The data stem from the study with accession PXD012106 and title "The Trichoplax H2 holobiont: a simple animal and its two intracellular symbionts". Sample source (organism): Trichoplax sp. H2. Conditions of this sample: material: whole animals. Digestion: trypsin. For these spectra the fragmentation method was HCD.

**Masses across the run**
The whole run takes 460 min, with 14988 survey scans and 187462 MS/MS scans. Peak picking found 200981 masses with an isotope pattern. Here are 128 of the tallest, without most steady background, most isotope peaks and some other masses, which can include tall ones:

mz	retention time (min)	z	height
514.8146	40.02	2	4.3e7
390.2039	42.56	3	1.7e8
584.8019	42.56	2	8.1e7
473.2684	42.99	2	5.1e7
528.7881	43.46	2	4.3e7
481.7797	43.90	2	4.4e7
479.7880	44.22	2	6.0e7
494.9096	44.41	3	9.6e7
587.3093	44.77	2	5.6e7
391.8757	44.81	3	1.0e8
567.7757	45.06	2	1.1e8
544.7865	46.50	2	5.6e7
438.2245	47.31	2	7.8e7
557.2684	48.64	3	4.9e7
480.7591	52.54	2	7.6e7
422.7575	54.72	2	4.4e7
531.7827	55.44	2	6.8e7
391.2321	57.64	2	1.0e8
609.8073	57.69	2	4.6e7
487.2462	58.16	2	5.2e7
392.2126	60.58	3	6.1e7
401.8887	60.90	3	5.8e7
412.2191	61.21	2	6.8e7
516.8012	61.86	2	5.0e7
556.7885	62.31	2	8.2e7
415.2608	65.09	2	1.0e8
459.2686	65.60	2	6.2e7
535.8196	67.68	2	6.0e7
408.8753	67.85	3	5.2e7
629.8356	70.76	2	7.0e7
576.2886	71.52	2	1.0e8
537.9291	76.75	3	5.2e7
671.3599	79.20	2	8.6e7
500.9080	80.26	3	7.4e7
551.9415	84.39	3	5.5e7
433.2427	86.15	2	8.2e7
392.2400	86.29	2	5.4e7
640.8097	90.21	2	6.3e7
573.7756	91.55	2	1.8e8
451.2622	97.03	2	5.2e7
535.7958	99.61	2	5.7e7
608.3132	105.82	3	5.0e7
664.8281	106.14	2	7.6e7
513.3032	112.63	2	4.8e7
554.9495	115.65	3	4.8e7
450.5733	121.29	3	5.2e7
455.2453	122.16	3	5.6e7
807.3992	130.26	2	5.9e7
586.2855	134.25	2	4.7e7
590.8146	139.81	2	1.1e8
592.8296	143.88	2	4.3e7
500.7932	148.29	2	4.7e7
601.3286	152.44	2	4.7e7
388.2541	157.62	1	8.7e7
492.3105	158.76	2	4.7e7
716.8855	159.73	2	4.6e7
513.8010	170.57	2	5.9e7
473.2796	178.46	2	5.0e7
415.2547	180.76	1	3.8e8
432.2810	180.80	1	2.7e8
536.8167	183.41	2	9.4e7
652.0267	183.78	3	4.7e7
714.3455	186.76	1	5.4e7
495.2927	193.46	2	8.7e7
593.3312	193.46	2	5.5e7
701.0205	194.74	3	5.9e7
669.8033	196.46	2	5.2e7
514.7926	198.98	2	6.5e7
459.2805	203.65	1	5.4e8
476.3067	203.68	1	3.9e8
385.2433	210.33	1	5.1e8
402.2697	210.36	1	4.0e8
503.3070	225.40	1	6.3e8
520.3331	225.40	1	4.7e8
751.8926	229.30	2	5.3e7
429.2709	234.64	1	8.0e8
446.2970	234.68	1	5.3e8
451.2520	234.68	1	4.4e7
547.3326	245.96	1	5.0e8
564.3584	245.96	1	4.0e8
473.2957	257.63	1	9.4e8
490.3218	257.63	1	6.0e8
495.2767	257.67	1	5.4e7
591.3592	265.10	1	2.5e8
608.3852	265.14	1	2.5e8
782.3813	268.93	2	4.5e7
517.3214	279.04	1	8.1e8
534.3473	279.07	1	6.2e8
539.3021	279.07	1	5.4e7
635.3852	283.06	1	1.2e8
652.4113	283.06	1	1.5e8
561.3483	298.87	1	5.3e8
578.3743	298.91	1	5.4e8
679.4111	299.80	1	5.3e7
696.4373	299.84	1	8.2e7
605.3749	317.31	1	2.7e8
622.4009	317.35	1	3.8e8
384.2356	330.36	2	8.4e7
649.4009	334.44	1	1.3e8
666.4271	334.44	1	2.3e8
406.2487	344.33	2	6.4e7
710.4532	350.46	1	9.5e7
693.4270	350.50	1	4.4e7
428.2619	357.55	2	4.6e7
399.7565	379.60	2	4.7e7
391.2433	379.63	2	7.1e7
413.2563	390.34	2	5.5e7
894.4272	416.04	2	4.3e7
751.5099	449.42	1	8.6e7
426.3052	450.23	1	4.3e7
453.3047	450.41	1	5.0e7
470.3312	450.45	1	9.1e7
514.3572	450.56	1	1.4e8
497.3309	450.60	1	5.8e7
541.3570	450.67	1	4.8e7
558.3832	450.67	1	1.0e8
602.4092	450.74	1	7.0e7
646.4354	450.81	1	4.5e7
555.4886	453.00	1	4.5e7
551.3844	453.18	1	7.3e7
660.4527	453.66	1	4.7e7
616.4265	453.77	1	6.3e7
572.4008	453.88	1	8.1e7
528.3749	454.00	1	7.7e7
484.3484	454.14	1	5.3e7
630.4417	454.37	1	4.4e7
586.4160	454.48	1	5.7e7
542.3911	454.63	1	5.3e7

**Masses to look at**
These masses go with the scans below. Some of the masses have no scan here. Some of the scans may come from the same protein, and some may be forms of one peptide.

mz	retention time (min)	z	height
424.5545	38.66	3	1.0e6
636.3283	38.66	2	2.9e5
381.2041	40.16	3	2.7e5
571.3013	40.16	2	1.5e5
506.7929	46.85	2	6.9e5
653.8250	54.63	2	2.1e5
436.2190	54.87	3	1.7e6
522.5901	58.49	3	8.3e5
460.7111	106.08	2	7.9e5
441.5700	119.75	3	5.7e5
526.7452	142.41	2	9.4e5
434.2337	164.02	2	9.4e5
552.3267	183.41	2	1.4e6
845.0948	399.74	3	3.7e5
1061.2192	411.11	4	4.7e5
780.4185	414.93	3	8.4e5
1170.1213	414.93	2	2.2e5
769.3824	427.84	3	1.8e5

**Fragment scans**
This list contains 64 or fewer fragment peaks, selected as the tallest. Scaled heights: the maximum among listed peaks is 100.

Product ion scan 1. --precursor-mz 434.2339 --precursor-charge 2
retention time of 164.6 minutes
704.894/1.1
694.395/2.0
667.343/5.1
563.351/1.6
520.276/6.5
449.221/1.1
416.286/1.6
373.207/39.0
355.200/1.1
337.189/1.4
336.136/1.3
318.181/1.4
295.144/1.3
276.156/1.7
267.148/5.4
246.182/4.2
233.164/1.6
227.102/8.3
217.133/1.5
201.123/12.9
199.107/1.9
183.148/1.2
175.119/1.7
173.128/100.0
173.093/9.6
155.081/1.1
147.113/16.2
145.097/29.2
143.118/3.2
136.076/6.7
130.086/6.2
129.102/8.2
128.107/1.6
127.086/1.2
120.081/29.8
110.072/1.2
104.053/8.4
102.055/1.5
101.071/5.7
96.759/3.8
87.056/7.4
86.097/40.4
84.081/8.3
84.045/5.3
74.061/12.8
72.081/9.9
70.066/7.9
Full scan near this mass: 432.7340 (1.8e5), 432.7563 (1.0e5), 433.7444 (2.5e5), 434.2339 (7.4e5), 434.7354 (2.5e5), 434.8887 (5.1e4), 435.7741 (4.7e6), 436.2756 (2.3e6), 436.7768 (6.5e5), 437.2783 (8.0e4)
Putative IDs:
1. SLFFPEK 0.99
From: Glutamate--cysteine ligase (TRIADDRAFT_27750, B3S219, Trichoplax adhaerens)
Labelled peaks:
m/z 70.066: imm(P)
m/z 84.045: imm(E-H2O)
m/z 84.081: imm(K-NH3)
m/z 86.097: imm(L/I)
m/z 102.055: imm(E)
m/z 120.081: imm(F)
m/z 129.102: y1-H2O
m/z 130.086: y1-NH3
m/z 147.113: y1
m/z 173.128: a2
m/z 199.107: PE-CO internal
m/z 201.123: b2
m/z 227.102: PE internal
m/z 267.148: FF-CO internal
m/z 276.156: y2
m/z 295.144: FF internal
m/z 355.200: y3-H2O
m/z 373.207: y3
m/z 520.276: y4
m/z 667.343: y5

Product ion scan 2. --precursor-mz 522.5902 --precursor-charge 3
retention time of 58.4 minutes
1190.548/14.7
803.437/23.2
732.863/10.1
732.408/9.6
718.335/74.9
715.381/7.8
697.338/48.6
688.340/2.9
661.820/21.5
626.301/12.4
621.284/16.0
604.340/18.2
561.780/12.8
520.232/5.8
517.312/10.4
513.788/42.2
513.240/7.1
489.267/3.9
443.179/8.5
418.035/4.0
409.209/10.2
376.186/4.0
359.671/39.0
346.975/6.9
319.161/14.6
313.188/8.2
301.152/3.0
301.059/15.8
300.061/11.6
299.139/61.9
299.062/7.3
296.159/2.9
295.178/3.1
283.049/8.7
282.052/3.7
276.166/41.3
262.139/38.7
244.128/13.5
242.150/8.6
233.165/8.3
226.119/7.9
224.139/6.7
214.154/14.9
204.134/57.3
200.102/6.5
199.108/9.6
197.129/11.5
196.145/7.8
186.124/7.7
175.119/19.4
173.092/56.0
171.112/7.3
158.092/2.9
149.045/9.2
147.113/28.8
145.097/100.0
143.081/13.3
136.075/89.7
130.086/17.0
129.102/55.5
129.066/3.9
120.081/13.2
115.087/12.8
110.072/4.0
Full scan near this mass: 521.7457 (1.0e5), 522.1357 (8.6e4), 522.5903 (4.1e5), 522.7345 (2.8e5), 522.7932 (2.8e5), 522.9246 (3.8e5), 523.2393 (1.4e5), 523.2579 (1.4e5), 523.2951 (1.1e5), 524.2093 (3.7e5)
Putative IDs:
1. TAAAEANREYGLDGK 0.99
From: fumarate hydratase (TRIADDRAFT_61292, B3SAK5, Trichoplax adhaerens)
Labelled peaks:
m/z 115.087: AA-CO internal
m/z 129.102: y1-H2O
m/z 130.086: y1-NH3
m/z 136.075: imm(Y)
m/z 143.081: AA internal
m/z 145.097: a2
m/z 147.113: y1
m/z 171.112: GL internal
m/z 173.092: b2
m/z 186.124: y2-H2O
m/z 204.134: y2
m/z 226.119: b3-H2O
m/z 244.128: b3
m/z 301.152: y3-H2O
m/z 319.161: y3
m/z 489.267: y5
m/z 561.780: y10++
m/z 626.301: y11++
m/z 661.820: y12++
m/z 688.340: y13-H2O++
m/z 697.338: y13++
m/z 732.863: y14++
Apparently also in the isolation window: QLAQSGAITR (2+), giving y1 175.119, b2 242.150, y2 276.166, b3 313.188, y5 517.312, y6 604.340, y8 803.437

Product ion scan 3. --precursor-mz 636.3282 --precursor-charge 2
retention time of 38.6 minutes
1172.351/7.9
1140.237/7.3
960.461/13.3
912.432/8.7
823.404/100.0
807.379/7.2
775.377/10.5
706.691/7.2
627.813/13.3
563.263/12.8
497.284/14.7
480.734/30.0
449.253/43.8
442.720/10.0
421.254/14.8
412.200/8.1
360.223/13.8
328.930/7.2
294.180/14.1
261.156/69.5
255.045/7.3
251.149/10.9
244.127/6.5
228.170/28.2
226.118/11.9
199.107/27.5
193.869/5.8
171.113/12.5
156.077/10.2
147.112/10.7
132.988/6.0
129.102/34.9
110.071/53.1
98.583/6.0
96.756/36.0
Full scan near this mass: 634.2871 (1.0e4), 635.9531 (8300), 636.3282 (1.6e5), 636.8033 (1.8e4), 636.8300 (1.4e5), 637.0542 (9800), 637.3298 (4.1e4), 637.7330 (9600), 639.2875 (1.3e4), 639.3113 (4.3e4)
Putative IDs:
1. TPIHPNDHVNK 0.99
From: fumarate hydratase (TRIADDRAFT_61292, B3SAK5, Trichoplax adhaerens)
Labelled peaks:
m/z 110.071: imm(H)
m/z 129.102: y1-H2O
m/z 147.112: y1
m/z 171.113: a2
m/z 199.107: b2
m/z 244.127: y2-NH3
m/z 251.149: IH internal
m/z 261.156: y2
m/z 294.180: b3-H2O
m/z 360.223: y3
m/z 412.200: y7++
m/z 421.254: a4
m/z 449.253: b4
m/z 480.734: y8++
m/z 497.284: y4
m/z 627.813: precursor-NH3++
m/z 775.377: b7
m/z 823.404: y7
m/z 912.432: b8
m/z 960.461: y8

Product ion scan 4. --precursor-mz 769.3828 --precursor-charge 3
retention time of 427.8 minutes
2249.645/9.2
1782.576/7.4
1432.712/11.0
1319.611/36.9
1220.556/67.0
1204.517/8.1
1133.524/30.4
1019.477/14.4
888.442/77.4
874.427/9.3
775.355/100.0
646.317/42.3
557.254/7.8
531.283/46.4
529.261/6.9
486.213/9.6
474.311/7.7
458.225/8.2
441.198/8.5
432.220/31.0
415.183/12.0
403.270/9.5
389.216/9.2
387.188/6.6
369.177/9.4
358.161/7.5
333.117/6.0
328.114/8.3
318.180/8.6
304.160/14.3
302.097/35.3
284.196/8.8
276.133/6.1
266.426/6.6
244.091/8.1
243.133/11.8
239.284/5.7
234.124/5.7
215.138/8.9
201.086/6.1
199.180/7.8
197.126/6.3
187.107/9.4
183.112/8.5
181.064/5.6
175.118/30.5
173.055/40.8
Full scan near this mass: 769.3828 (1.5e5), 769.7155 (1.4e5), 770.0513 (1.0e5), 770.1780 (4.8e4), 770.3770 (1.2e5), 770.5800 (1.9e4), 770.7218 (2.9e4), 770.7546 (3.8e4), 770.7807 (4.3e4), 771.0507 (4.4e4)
Putative IDs:
1. GDELAAFGLIVSNMLEDVQER 0.99
From: Conserved oligomeric Golgi complex subunit 3 (TRIADDRAFT_24447, B3RUE2, Trichoplax adhaerens)
Labelled peaks:
m/z 173.055: b2
m/z 175.118: y1
m/z 187.107: VS internal
m/z 215.138: EL-CO internal
m/z 243.133: EL internal
m/z 276.133: AFG internal
m/z 284.196: GLI internal
m/z 302.097: b3
m/z 304.160: y2
m/z 318.180: FGL internal
m/z 358.161: DEL internal
m/z 387.188: a4
m/z 389.216: AFGL internal
m/z 415.183: b4
m/z 432.220: y3
m/z 458.225: a5
m/z 486.213: b5
m/z 529.261: a6
m/z 531.283: y4
m/z 557.254: b6
m/z 646.317: y5
m/z 775.355: y6
m/z 874.427: b9
m/z 888.442: y7
m/z 1019.477: y8
m/z 1133.524: y9
m/z 1220.556: y10
m/z 1319.611: y11
m/z 1432.712: y12

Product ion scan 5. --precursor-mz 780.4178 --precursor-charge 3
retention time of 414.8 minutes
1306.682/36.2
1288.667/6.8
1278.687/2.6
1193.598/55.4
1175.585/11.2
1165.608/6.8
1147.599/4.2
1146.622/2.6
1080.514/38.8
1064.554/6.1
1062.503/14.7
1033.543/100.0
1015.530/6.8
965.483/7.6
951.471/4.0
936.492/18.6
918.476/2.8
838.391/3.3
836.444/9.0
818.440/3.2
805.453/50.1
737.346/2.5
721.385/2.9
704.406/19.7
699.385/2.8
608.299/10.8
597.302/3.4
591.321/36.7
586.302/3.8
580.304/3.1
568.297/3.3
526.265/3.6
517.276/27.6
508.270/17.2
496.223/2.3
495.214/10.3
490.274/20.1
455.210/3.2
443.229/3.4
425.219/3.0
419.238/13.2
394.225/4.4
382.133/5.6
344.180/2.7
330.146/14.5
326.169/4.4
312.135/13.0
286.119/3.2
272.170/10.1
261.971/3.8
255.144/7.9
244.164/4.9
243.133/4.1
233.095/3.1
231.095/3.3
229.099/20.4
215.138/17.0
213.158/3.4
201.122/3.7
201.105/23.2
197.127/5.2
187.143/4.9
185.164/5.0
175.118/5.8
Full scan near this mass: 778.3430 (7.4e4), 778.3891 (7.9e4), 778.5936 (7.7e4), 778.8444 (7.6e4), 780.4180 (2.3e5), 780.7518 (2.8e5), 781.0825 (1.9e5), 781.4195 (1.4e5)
Putative IDs:
1. EITELLHEDIIPMTLTAFPR 0.99
From: Glutamate--cysteine ligase (TRIADDRAFT_27750, B3S219, Trichoplax adhaerens)
Labelled peaks:
m/z 175.118: y1
m/z 201.105: PM-CO internal
m/z 215.138: a2
m/z 229.099: PM internal
m/z 231.095: TE internal
m/z 233.095: MT internal
m/z 243.133: b2
m/z 255.144: y2-NH3
m/z 272.170: y2
m/z 312.135: PMT-H2O internal
m/z 326.169: b3-H2O
m/z 330.146: PMT internal
m/z 344.180: b3
m/z 382.133: HED internal
m/z 394.225: y7-H2O++
m/z 419.238: y3
m/z 443.229: IPMT internal
m/z 455.210: b4-H2O
m/z 490.274: y4
m/z 495.214: LHED internal
m/z 508.270: y9-H2O++
m/z 517.276: y9++
m/z 568.297: b5-H2O
m/z 586.302: b5
m/z 591.321: y5
m/z 597.302: b10++
m/z 699.385: b6
m/z 704.406: y6
m/z 805.453: y7
m/z 818.440: b7-H2O
m/z 836.444: b7
m/z 918.476: y8-H2O
m/z 936.492: y8
m/z 965.483: b8
m/z 1015.530: y9-H2O
m/z 1033.543: y9
m/z 1062.503: b9-H2O
m/z 1080.514: b9
m/z 1146.622: y10
m/z 1165.608: a10
m/z 1175.585: b10-H2O
m/z 1193.598: b10
m/z 1278.687: a11
m/z 1288.667: b11-H2O
m/z 1306.682: b11

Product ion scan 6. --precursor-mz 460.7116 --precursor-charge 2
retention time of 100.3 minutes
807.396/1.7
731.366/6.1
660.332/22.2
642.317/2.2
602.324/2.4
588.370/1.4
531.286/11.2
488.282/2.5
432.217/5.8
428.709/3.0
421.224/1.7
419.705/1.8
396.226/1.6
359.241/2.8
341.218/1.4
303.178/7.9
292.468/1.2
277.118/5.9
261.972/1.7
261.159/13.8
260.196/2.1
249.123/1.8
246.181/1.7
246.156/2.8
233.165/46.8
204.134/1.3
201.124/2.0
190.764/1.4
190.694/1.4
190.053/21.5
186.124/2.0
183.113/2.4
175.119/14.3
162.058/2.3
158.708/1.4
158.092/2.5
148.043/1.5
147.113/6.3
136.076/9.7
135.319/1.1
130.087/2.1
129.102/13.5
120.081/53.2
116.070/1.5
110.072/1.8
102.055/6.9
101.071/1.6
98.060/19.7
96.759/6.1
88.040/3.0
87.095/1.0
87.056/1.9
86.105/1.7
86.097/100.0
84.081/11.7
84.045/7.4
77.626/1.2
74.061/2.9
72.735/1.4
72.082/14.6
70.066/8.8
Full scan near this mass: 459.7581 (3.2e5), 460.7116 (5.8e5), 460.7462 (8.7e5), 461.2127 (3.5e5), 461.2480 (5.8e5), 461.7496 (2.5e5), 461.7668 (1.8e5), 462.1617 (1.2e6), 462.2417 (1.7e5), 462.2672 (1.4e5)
Putative IDs:
1. [+42.0106]-M[+15.9949]ASQSPNK 0.95
From: EF-hand domain-containing protein (TRIADDRAFT_52814, B3RKL5, Trichoplax adhaerens)
Labelled peaks:
m/z 70.066: imm(P)
m/z 84.045: imm(Q-NH3)
m/z 84.081: imm(K-NH3)
m/z 87.056: imm(N)
m/z 101.071: imm(Q)
m/z 129.102: y1-H2O
m/z 130.087: y1-NH3
m/z 147.113: y1
m/z 162.058: a1
m/z 190.053: b1
m/z 261.159: y2
m/z 428.709: precursor-CH4SO++
m/z 642.317: y6-H2O
m/z 660.332: y6
m/z 731.366: y7

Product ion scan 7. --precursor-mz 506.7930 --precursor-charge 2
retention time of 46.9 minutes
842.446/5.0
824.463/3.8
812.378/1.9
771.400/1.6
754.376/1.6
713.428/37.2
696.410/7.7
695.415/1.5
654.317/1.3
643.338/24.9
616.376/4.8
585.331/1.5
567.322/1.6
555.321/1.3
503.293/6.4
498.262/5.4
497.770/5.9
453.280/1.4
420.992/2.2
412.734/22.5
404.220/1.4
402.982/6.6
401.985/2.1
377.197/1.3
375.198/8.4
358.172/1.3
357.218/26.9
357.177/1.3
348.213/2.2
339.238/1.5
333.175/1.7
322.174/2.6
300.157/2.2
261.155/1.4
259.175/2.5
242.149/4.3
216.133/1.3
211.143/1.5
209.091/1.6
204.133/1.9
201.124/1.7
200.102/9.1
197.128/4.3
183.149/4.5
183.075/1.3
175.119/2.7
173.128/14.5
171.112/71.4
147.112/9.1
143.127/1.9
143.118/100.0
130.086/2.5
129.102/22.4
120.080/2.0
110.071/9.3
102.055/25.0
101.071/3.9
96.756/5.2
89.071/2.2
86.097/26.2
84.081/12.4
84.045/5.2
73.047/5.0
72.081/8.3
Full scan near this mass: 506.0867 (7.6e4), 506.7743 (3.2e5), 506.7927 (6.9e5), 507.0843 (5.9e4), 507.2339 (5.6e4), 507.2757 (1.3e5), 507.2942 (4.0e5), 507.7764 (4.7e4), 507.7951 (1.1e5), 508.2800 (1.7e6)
Putative IDs:
1. GLEPLKNNK 0.99
From: Glutamate--cysteine ligase (TRIADDRAFT_27750, B3S219, Trichoplax adhaerens)
Labelled peaks:
m/z 84.045: imm(E-H2O)
m/z 84.081: imm(K-NH3)
m/z 86.097: imm(L/I)
m/z 102.055: imm(E)
m/z 129.102: y1-H2O
m/z 130.086: y1-NH3
m/z 143.118: a2
m/z 147.112: y1
m/z 171.112: b2
m/z 183.149: PL-CO internal
m/z 211.143: PL internal
m/z 261.155: y2
m/z 300.157: b3
m/z 339.238: PLK internal
m/z 357.218: y6++
m/z 358.172: y3-NH3
m/z 375.198: y3
m/z 412.734: y7-H2O++
m/z 453.280: PLKN internal
m/z 503.293: y4
m/z 567.322: PLKNN internal
m/z 616.376: y5
m/z 713.428: y6
m/z 824.463: y7-H2O

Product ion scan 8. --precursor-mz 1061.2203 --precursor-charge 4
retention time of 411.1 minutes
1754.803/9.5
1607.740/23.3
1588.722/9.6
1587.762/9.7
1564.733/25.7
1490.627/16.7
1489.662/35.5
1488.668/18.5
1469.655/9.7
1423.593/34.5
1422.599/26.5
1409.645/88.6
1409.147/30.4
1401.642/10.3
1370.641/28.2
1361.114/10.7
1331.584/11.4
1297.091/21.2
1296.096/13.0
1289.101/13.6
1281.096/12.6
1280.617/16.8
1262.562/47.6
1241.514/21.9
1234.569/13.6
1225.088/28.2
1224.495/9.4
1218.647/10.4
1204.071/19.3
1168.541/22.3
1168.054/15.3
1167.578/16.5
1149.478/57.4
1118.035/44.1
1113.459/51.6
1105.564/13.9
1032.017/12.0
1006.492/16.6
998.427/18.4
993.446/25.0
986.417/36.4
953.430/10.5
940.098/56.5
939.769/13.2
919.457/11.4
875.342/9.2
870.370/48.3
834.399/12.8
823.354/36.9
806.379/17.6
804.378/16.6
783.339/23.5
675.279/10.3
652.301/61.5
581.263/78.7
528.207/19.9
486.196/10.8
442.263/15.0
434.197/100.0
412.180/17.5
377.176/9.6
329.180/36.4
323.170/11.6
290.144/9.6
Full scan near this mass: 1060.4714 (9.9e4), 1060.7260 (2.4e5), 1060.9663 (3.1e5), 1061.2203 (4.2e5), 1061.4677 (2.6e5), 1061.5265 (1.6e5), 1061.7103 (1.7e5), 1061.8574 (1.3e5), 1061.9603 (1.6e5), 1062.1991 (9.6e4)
Putative IDs:
1. SRYDSVDYYLC[+57.0215]PEGQAYN[+0.9840]DIELVYDKEFC[+57.0215]EQLEK at M+2 0.60
2. SRYDSVDYYLC[+57.0215]PEGQAYNDIELVYDKEFC[+57.0215]EQLEK at M+3 0.20
3. SRYDSVDYYLC[+57.0215]PEGQ[+0.9840]AYNDIELVYDKEFC[+57.0215]EQLEK at M+2 0.10
From: Glutamate--cysteine ligase (TRIADDRAFT_27750, B3S219, Trichoplax adhaerens)
Labelled peaks (first sequence):
m/z 412.180: b7++
m/z 806.379: y6
m/z 823.354: b7
m/z 940.098: y23+++
m/z 953.430: y7
m/z 986.417: b8
m/z 993.446: y24+++
m/z 1149.478: b9
m/z 1168.541: y18++
m/z 1204.071: y19++
m/z 1234.569: a10
m/z 1262.562: b10
m/z 1361.114: y22++
m/z 1409.645: y23++
m/z 1422.599: b11
m/z 1423.593: b11 isotope
m/z 1488.668: y11
m/z 1489.662: y24++
m/z 1587.762: y12

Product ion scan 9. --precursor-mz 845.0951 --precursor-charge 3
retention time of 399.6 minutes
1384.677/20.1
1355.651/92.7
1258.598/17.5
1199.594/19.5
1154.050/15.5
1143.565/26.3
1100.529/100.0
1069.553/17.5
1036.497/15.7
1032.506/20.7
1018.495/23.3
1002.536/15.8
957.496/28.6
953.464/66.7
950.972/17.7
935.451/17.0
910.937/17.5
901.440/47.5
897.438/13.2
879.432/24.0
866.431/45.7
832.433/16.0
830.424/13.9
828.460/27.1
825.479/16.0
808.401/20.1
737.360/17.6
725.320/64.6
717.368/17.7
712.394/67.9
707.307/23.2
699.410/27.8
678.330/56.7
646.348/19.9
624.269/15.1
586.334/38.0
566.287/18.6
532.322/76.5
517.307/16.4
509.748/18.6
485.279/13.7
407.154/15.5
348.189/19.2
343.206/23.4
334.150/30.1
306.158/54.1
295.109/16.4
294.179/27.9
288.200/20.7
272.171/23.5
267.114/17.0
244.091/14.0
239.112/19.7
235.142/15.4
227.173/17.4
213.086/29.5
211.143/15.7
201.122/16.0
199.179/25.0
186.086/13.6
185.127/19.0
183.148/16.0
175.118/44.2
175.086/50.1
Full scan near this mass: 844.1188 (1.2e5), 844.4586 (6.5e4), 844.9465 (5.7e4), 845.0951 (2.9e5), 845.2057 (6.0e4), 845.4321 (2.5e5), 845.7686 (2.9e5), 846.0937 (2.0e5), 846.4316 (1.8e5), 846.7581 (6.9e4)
Putative IDs:
1. THAQDATPLTLGQVFSGYETQLR 0.99
From: fumarate hydratase (TRIADDRAFT_61292, B3SAK5, Trichoplax adhaerens)
Labelled peaks:
m/z 175.118: y1
m/z 239.112: b2
m/z 288.200: y2
m/z 509.748: b10-H2O++
m/z 517.307: y4
m/z 566.287: b11-H2O++
m/z 624.269: b6
m/z 646.348: y5
m/z 707.307: b7-H2O
m/z 717.368: b14++
m/z 725.320: b7
m/z 866.431: y7
m/z 935.451: b9
m/z 953.464: y8
m/z 1018.495: b10-H2O
m/z 1036.497: b10
m/z 1100.529: y9
m/z 1199.594: y10
m/z 1384.677: y12

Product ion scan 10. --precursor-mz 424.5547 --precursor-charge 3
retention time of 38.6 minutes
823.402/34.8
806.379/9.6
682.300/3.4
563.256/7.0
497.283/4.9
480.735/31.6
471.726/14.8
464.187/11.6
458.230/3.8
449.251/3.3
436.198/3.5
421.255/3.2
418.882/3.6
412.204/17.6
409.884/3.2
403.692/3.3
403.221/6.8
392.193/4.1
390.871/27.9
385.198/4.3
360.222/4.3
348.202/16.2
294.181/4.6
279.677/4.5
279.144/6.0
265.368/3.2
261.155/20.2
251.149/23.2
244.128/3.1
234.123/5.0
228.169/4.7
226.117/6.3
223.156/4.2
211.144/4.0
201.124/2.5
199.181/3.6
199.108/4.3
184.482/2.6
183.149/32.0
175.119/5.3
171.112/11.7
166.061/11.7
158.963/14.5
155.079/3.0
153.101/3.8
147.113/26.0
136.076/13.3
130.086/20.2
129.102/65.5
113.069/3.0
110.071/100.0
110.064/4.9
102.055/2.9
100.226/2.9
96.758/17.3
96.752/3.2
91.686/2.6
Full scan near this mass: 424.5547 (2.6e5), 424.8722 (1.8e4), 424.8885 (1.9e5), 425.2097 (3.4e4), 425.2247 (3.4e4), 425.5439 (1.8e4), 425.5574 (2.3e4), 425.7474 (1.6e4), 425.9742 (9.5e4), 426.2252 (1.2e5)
The same neutral mass as scan 3, at another charge and at about the same time. Shared peaks include that scan's b4, y1, y2, y3, y4, y7, y7++ and y8++.
Putative IDs:
1. TPIHPNDHVNK 0.99
From: fumarate hydratase (TRIADDRAFT_61292, B3SAK5, Trichoplax adhaerens)
Labelled peaks:
m/z 110.071: imm(H)
m/z 129.102: y1-H2O
m/z 130.086: y1-NH3
m/z 147.113: y1
m/z 171.112: a2
m/z 183.149: PI-CO internal
m/z 199.108: b2
m/z 211.144: PI internal
m/z 223.156: IH-CO internal
m/z 244.128: y2-NH3
m/z 251.149: IH internal
m/z 261.155: y2
m/z 294.181: b3-H2O
m/z 348.202: PIH internal
m/z 360.222: y3
m/z 390.871: y10+++
m/z 403.692: y7-NH3++
m/z 412.204: y7++
m/z 418.882: precursor-NH3+++
m/z 421.255: a4
m/z 449.251: b4
m/z 464.187: HPND internal
m/z 471.726: y8-H2O++
m/z 480.735: y8++
m/z 497.283: y4
m/z 563.256: PNDHV internal
m/z 806.379: y7-NH3
m/z 823.402: y7

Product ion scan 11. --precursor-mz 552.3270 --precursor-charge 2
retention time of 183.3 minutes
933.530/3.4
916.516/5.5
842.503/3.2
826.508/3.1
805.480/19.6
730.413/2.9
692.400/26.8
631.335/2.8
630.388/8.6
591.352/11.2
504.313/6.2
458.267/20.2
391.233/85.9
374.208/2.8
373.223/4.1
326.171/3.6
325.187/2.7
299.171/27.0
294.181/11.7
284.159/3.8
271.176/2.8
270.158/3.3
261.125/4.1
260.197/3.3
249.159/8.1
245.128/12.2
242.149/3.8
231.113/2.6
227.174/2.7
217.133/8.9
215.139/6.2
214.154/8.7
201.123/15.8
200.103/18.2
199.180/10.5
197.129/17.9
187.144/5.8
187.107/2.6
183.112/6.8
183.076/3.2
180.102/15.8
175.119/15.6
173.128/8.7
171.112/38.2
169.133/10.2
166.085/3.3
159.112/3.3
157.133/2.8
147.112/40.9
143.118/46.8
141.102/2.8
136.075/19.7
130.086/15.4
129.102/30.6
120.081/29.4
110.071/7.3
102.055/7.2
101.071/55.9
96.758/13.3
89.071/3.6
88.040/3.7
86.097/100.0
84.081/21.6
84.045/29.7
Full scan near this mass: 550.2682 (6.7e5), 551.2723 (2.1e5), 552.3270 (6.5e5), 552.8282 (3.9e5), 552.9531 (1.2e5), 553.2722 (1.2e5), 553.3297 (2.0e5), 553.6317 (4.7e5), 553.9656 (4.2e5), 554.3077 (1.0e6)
Putative IDs:
1. VAQLTSIPFK 0.99
From: fumarate hydratase (TRIADDRAFT_61292, B3SAK5, Trichoplax adhaerens)
Labelled peaks:
m/z 84.045: imm(Q-NH3)
m/z 84.081: imm(K-NH3)
m/z 86.097: imm(L/I)
m/z 101.071: imm(Q)
m/z 120.081: imm(F)
m/z 129.102: y1-H2O
m/z 130.086: y1-NH3
m/z 143.118: a2
m/z 147.112: y1
m/z 171.112: b2
m/z 173.128: SI-CO internal
m/z 183.112: SI-H2O internal
m/z 187.144: LT-CO internal
m/z 197.129: LT-H2O internal
m/z 200.103: AQ internal
m/z 201.123: SI internal
m/z 214.154: QL-CO internal
m/z 215.139: LT internal
m/z 217.133: PF-CO internal
m/z 242.149: QL internal
m/z 245.128: PF internal
m/z 271.176: a3
m/z 294.181: y2
m/z 299.171: b3
m/z 373.223: y3-H2O
m/z 374.208: y3-NH3
m/z 391.233: y3
m/z 458.267: y8-H2O++
m/z 504.313: y4
m/z 591.352: y5
m/z 692.400: y6
m/z 805.480: y7
m/z 916.516: y8-NH3
m/z 933.530: y8

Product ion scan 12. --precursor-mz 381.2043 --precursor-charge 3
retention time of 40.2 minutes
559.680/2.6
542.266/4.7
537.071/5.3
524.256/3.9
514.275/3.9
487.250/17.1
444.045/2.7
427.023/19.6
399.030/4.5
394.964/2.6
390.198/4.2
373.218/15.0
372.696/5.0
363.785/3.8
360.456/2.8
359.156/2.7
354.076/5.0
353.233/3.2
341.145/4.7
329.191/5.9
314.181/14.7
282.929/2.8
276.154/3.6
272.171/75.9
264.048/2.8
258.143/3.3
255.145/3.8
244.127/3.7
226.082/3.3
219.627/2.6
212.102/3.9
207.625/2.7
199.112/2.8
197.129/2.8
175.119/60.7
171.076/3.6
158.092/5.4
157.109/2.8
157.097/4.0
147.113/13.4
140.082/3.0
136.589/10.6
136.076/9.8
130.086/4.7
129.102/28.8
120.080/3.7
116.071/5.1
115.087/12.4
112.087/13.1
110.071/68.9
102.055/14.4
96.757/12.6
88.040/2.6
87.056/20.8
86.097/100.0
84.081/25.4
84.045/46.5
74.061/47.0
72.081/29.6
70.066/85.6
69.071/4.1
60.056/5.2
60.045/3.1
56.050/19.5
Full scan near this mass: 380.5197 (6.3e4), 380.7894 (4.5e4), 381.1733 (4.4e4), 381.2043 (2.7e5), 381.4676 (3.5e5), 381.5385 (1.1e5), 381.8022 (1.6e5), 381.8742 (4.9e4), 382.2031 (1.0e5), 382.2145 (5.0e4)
Putative IDs:
1. GSRPGSIPNEK 0.99
From: Sperm-associated antigen 17 (TRIADDRAFT_56694, B3RWC0, Trichoplax adhaerens)
Labelled peaks:
m/z 60.045: imm(S)
m/z 70.066: imm(P)
m/z 74.061: y1++
m/z 84.045: imm(E-H2O)
m/z 84.081: imm(K-NH3)
m/z 86.097: imm(L/I)
m/z 87.056: imm(N)
m/z 102.055: imm(E)
m/z 112.087: imm(R-NH3)
m/z 129.102: y1-H2O
m/z 130.086: y1-NH3
m/z 147.113: y1
m/z 244.127: y4++
m/z 258.143: y2-H2O
m/z 276.154: y2
m/z 341.145: PNE internal
m/z 372.696: y7++
m/z 390.198: y3
m/z 487.250: y4
m/z 514.275: a6
m/z 524.256: b6-H2O
m/z 542.266: b6

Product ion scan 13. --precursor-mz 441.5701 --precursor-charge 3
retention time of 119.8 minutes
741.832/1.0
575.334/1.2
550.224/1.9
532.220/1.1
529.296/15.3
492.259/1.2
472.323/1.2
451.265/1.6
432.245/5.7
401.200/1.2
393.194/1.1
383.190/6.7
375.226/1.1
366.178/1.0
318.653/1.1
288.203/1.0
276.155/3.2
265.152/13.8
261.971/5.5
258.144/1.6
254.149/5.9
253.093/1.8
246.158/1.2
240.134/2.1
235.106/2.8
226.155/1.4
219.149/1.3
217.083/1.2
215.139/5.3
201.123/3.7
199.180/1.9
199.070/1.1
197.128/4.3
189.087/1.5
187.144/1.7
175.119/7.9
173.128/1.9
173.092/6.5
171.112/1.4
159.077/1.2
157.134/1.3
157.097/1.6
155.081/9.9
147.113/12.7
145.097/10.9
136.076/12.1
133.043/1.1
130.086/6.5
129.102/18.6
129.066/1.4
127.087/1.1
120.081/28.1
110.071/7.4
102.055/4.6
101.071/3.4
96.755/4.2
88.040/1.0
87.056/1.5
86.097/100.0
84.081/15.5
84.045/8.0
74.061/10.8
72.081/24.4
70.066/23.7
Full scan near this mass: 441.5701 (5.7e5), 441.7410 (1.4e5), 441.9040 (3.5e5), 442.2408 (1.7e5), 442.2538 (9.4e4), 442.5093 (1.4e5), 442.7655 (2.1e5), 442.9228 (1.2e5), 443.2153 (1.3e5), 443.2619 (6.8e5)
Putative IDs:
1. EVHDSLLPGVEK 0.99
From: fumarate hydratase (TRIADDRAFT_61292, B3SAK5, Trichoplax adhaerens)
Labelled peaks:
m/z 70.066: imm(P)
m/z 72.081: imm(V)
m/z 74.061: y1++
m/z 84.045: imm(E-H2O)
m/z 84.081: imm(K-NH3)
m/z 86.097: imm(L/I)
m/z 88.040: imm(D)
m/z 102.055: a1
m/z 110.071: imm(H)
m/z 127.087: PG-CO internal
m/z 129.102: y1-H2O
m/z 130.086: y1-NH3
m/z 147.113: y1
m/z 155.081: PG internal
m/z 157.097: GV internal
m/z 201.123: a2
m/z 253.093: HD internal
m/z 254.149: PGV internal
m/z 258.144: y2-H2O
m/z 265.152: y5++
m/z 276.155: y2
m/z 366.178: b3
m/z 375.226: y3
m/z 383.190: PGVE internal
m/z 432.245: y4
m/z 529.296: y5
m/z 550.224: b5-H2O

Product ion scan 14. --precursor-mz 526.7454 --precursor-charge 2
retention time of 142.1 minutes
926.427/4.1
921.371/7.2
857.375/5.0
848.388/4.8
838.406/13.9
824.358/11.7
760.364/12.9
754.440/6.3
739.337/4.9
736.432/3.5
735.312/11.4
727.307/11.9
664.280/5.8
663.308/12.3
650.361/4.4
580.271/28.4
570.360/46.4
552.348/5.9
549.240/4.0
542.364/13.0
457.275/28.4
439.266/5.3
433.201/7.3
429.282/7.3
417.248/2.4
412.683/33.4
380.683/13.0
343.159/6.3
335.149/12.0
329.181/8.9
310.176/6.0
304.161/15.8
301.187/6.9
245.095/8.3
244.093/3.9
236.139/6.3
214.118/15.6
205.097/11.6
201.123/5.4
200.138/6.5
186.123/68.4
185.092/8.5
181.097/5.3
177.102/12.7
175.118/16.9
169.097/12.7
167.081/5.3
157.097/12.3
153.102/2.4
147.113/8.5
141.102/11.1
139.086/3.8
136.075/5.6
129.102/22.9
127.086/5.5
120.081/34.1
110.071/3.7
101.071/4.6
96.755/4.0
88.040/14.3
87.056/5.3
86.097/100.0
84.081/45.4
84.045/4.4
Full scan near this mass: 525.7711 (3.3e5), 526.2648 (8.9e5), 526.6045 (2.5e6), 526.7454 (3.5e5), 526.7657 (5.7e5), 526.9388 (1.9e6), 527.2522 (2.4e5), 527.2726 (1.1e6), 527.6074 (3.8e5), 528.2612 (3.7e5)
Putative IDs:
1. GFLADVDC[+57.0215]R 0.99
From: Glutamate--cysteine ligase (TRIADDRAFT_27750, B3S219, Trichoplax adhaerens)
Labelled peaks:
m/z 86.097: imm(L/I)
m/z 88.040: imm(D)
m/z 120.081: imm(F)
m/z 175.118: y1
m/z 177.102: a2
m/z 205.097: b2
m/z 335.149: y2
m/z 549.240: y4
m/z 664.280: y5
m/z 735.312: y6
m/z 848.388: y7
Apparently also in the isolation window: KGTGIIPSPM[+15.9949]FEER (3+), giving b2 186.123, y2 304.161, y3 433.201, b5 457.275, b6 570.360, y4 580.271, y5 727.307, b8 754.440, y6 824.358

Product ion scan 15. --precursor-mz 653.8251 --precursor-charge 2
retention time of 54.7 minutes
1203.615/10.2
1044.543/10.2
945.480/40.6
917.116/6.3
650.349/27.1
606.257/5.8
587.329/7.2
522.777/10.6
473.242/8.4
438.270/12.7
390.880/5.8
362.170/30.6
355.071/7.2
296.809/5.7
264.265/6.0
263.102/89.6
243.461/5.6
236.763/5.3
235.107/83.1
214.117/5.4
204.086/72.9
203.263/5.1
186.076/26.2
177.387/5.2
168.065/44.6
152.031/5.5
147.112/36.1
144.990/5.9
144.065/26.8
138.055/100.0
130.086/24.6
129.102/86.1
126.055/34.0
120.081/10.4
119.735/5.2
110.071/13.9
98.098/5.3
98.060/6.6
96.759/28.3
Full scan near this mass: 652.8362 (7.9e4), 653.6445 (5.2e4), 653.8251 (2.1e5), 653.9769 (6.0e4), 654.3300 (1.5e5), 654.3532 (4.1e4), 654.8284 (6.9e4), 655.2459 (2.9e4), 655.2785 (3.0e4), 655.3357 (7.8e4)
Putative IDs:
1. DFVASHPDYKK 0.99
From: Glutamate--cysteine ligase (TRIADDRAFT_27750, B3S219, Trichoplax adhaerens)
Labelled peaks:
m/z 110.071: imm(H)
m/z 120.081: imm(F)
m/z 129.102: y1-H2O
m/z 130.086: y1-NH3
m/z 147.112: y1
m/z 235.107: a2
m/z 263.102: b2
m/z 362.170: b3
m/z 438.270: y3
m/z 473.242: y8++
m/z 522.777: y9++
m/z 650.349: y5
m/z 945.480: y8
m/z 1044.543: y9

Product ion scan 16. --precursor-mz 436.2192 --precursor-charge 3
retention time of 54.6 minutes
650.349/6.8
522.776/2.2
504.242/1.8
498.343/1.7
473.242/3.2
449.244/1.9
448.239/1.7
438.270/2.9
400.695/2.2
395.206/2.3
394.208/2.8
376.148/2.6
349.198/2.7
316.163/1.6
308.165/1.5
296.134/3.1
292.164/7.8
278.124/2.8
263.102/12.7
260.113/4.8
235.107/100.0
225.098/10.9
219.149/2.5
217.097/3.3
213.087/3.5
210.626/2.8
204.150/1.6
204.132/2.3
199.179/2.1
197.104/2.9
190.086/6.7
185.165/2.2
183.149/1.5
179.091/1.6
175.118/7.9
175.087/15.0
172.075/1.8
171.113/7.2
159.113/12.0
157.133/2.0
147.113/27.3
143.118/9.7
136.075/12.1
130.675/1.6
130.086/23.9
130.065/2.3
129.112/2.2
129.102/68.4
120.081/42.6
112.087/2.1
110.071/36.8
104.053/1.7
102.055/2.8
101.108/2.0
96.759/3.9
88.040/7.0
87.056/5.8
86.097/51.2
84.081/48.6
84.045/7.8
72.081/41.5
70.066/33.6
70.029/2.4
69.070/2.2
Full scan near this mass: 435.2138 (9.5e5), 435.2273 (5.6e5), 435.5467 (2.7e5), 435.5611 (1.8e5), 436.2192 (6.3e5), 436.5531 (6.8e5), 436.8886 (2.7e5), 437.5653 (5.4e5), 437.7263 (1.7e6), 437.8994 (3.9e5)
The same neutral mass as scan 15, at another charge and at about the same time. Shared peaks include scan 15's b2, y1, y3, y5, y8++ and y9++.
Putative IDs:
1. DFVASHPDYKK 0.98
From: Glutamate--cysteine ligase (TRIADDRAFT_27750, B3S219, Trichoplax adhaerens)
Labelled peaks:
m/z 70.066: imm(P)
m/z 72.081: imm(V)
m/z 84.081: imm(K-NH3)
m/z 88.040: a1
m/z 101.108: imm(K)
m/z 110.071: imm(H)
m/z 120.081: imm(F)
m/z 129.102: y1-H2O
m/z 130.086: y1-NH3
m/z 136.075: imm(Y)
m/z 143.118: VA-CO internal
m/z 147.113: y1
m/z 171.113: VA internal
m/z 197.104: SH-CO internal
m/z 213.087: PD internal
m/z 225.098: SH internal
m/z 235.107: a2
m/z 263.102: b2
m/z 278.124: ASH-H2O internal
m/z 292.164: YK internal
m/z 296.134: ASH internal
m/z 376.148: PDY internal
m/z 394.208: y6++
m/z 395.206: VASH internal
m/z 438.270: y3
m/z 473.242: y8++
m/z 504.242: PDYK internal
m/z 522.776: y9++
m/z 650.349: y5

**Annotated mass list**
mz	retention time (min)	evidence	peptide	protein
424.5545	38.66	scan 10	TPIHPNDHVNK	fumarate hydratase (B3SAK5)
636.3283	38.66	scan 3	TPIHPNDHVNK	fumarate hydratase (B3SAK5)
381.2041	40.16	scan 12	GSRPGSIPNEK	Sperm-associated antigen 17 (B3RWC0)
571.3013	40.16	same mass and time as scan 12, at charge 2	GSRPGSIPNEK	Sperm-associated antigen 17 (B3RWC0)
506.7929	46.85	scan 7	GLEPLKNNK	Glutamate--cysteine ligase (B3S219)
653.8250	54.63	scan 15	DFVASHPDYKK	Glutamate--cysteine ligase (B3S219)
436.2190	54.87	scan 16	DFVASHPDYKK	Glutamate--cysteine ligase (B3S219)
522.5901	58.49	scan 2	TAAAEANREYGLDGK	fumarate hydratase (B3SAK5)
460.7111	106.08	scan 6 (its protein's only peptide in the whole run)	[+42.0106]-M[+15.9949]ASQSPNK	EF-hand domain-containing protein (B3RKL5) (rests on one peptide)
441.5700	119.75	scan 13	EVHDSLLPGVEK	fumarate hydratase (B3SAK5)
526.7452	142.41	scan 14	GFLADVDC[+57.0215]R	Glutamate--cysteine ligase (B3S219)
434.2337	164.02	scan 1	SLFFPEK	Glutamate--cysteine ligase (B3S219)
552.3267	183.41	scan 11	VAQLTSIPFK	fumarate hydratase (B3SAK5)
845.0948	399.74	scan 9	THAQDATPLTLGQVFSGYETQLR	fumarate hydratase (B3SAK5)
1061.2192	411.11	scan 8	SRYDSVDYYLC[+57.0215]PEGQAYN[+0.9840]DIELVYDKEFC[+57.0215]EQLEK at M+2 (uncertain)	Glutamate--cysteine ligase (B3S219)
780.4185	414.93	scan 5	EITELLHEDIIPMTLTAFPR	Glutamate--cysteine ligase (B3S219)
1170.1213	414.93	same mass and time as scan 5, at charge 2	EITELLHEDIIPMTLTAFPR	Glutamate--cysteine ligase (B3S219)
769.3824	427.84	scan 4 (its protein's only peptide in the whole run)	GDELAAFGLIVSNMLEDVQER	Conserved oligomeric Golgi complex subunit 3 (B3RUE2) (rests on one peptide)

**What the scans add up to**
- Scans 1, 5, 7, 8, 14, 15 and 16: 6 peptides of Glutamate--cysteine ligase (TRIADDRAFT_27750, B3S219, Trichoplax adhaerens). These scans cover residues 130-149, 172-178, 287-295, 312-320, 326-359 and 575-585 of its 629 residues.
- Scans 2, 3, 9, 10, 11 and 13: 5 peptides of fumarate hydratase (TRIADDRAFT_61292, B3SAK5, Trichoplax adhaerens). These scans cover residues 83-97, 155-165, 184-195, 216-238 and 279-288 of its 495 residues.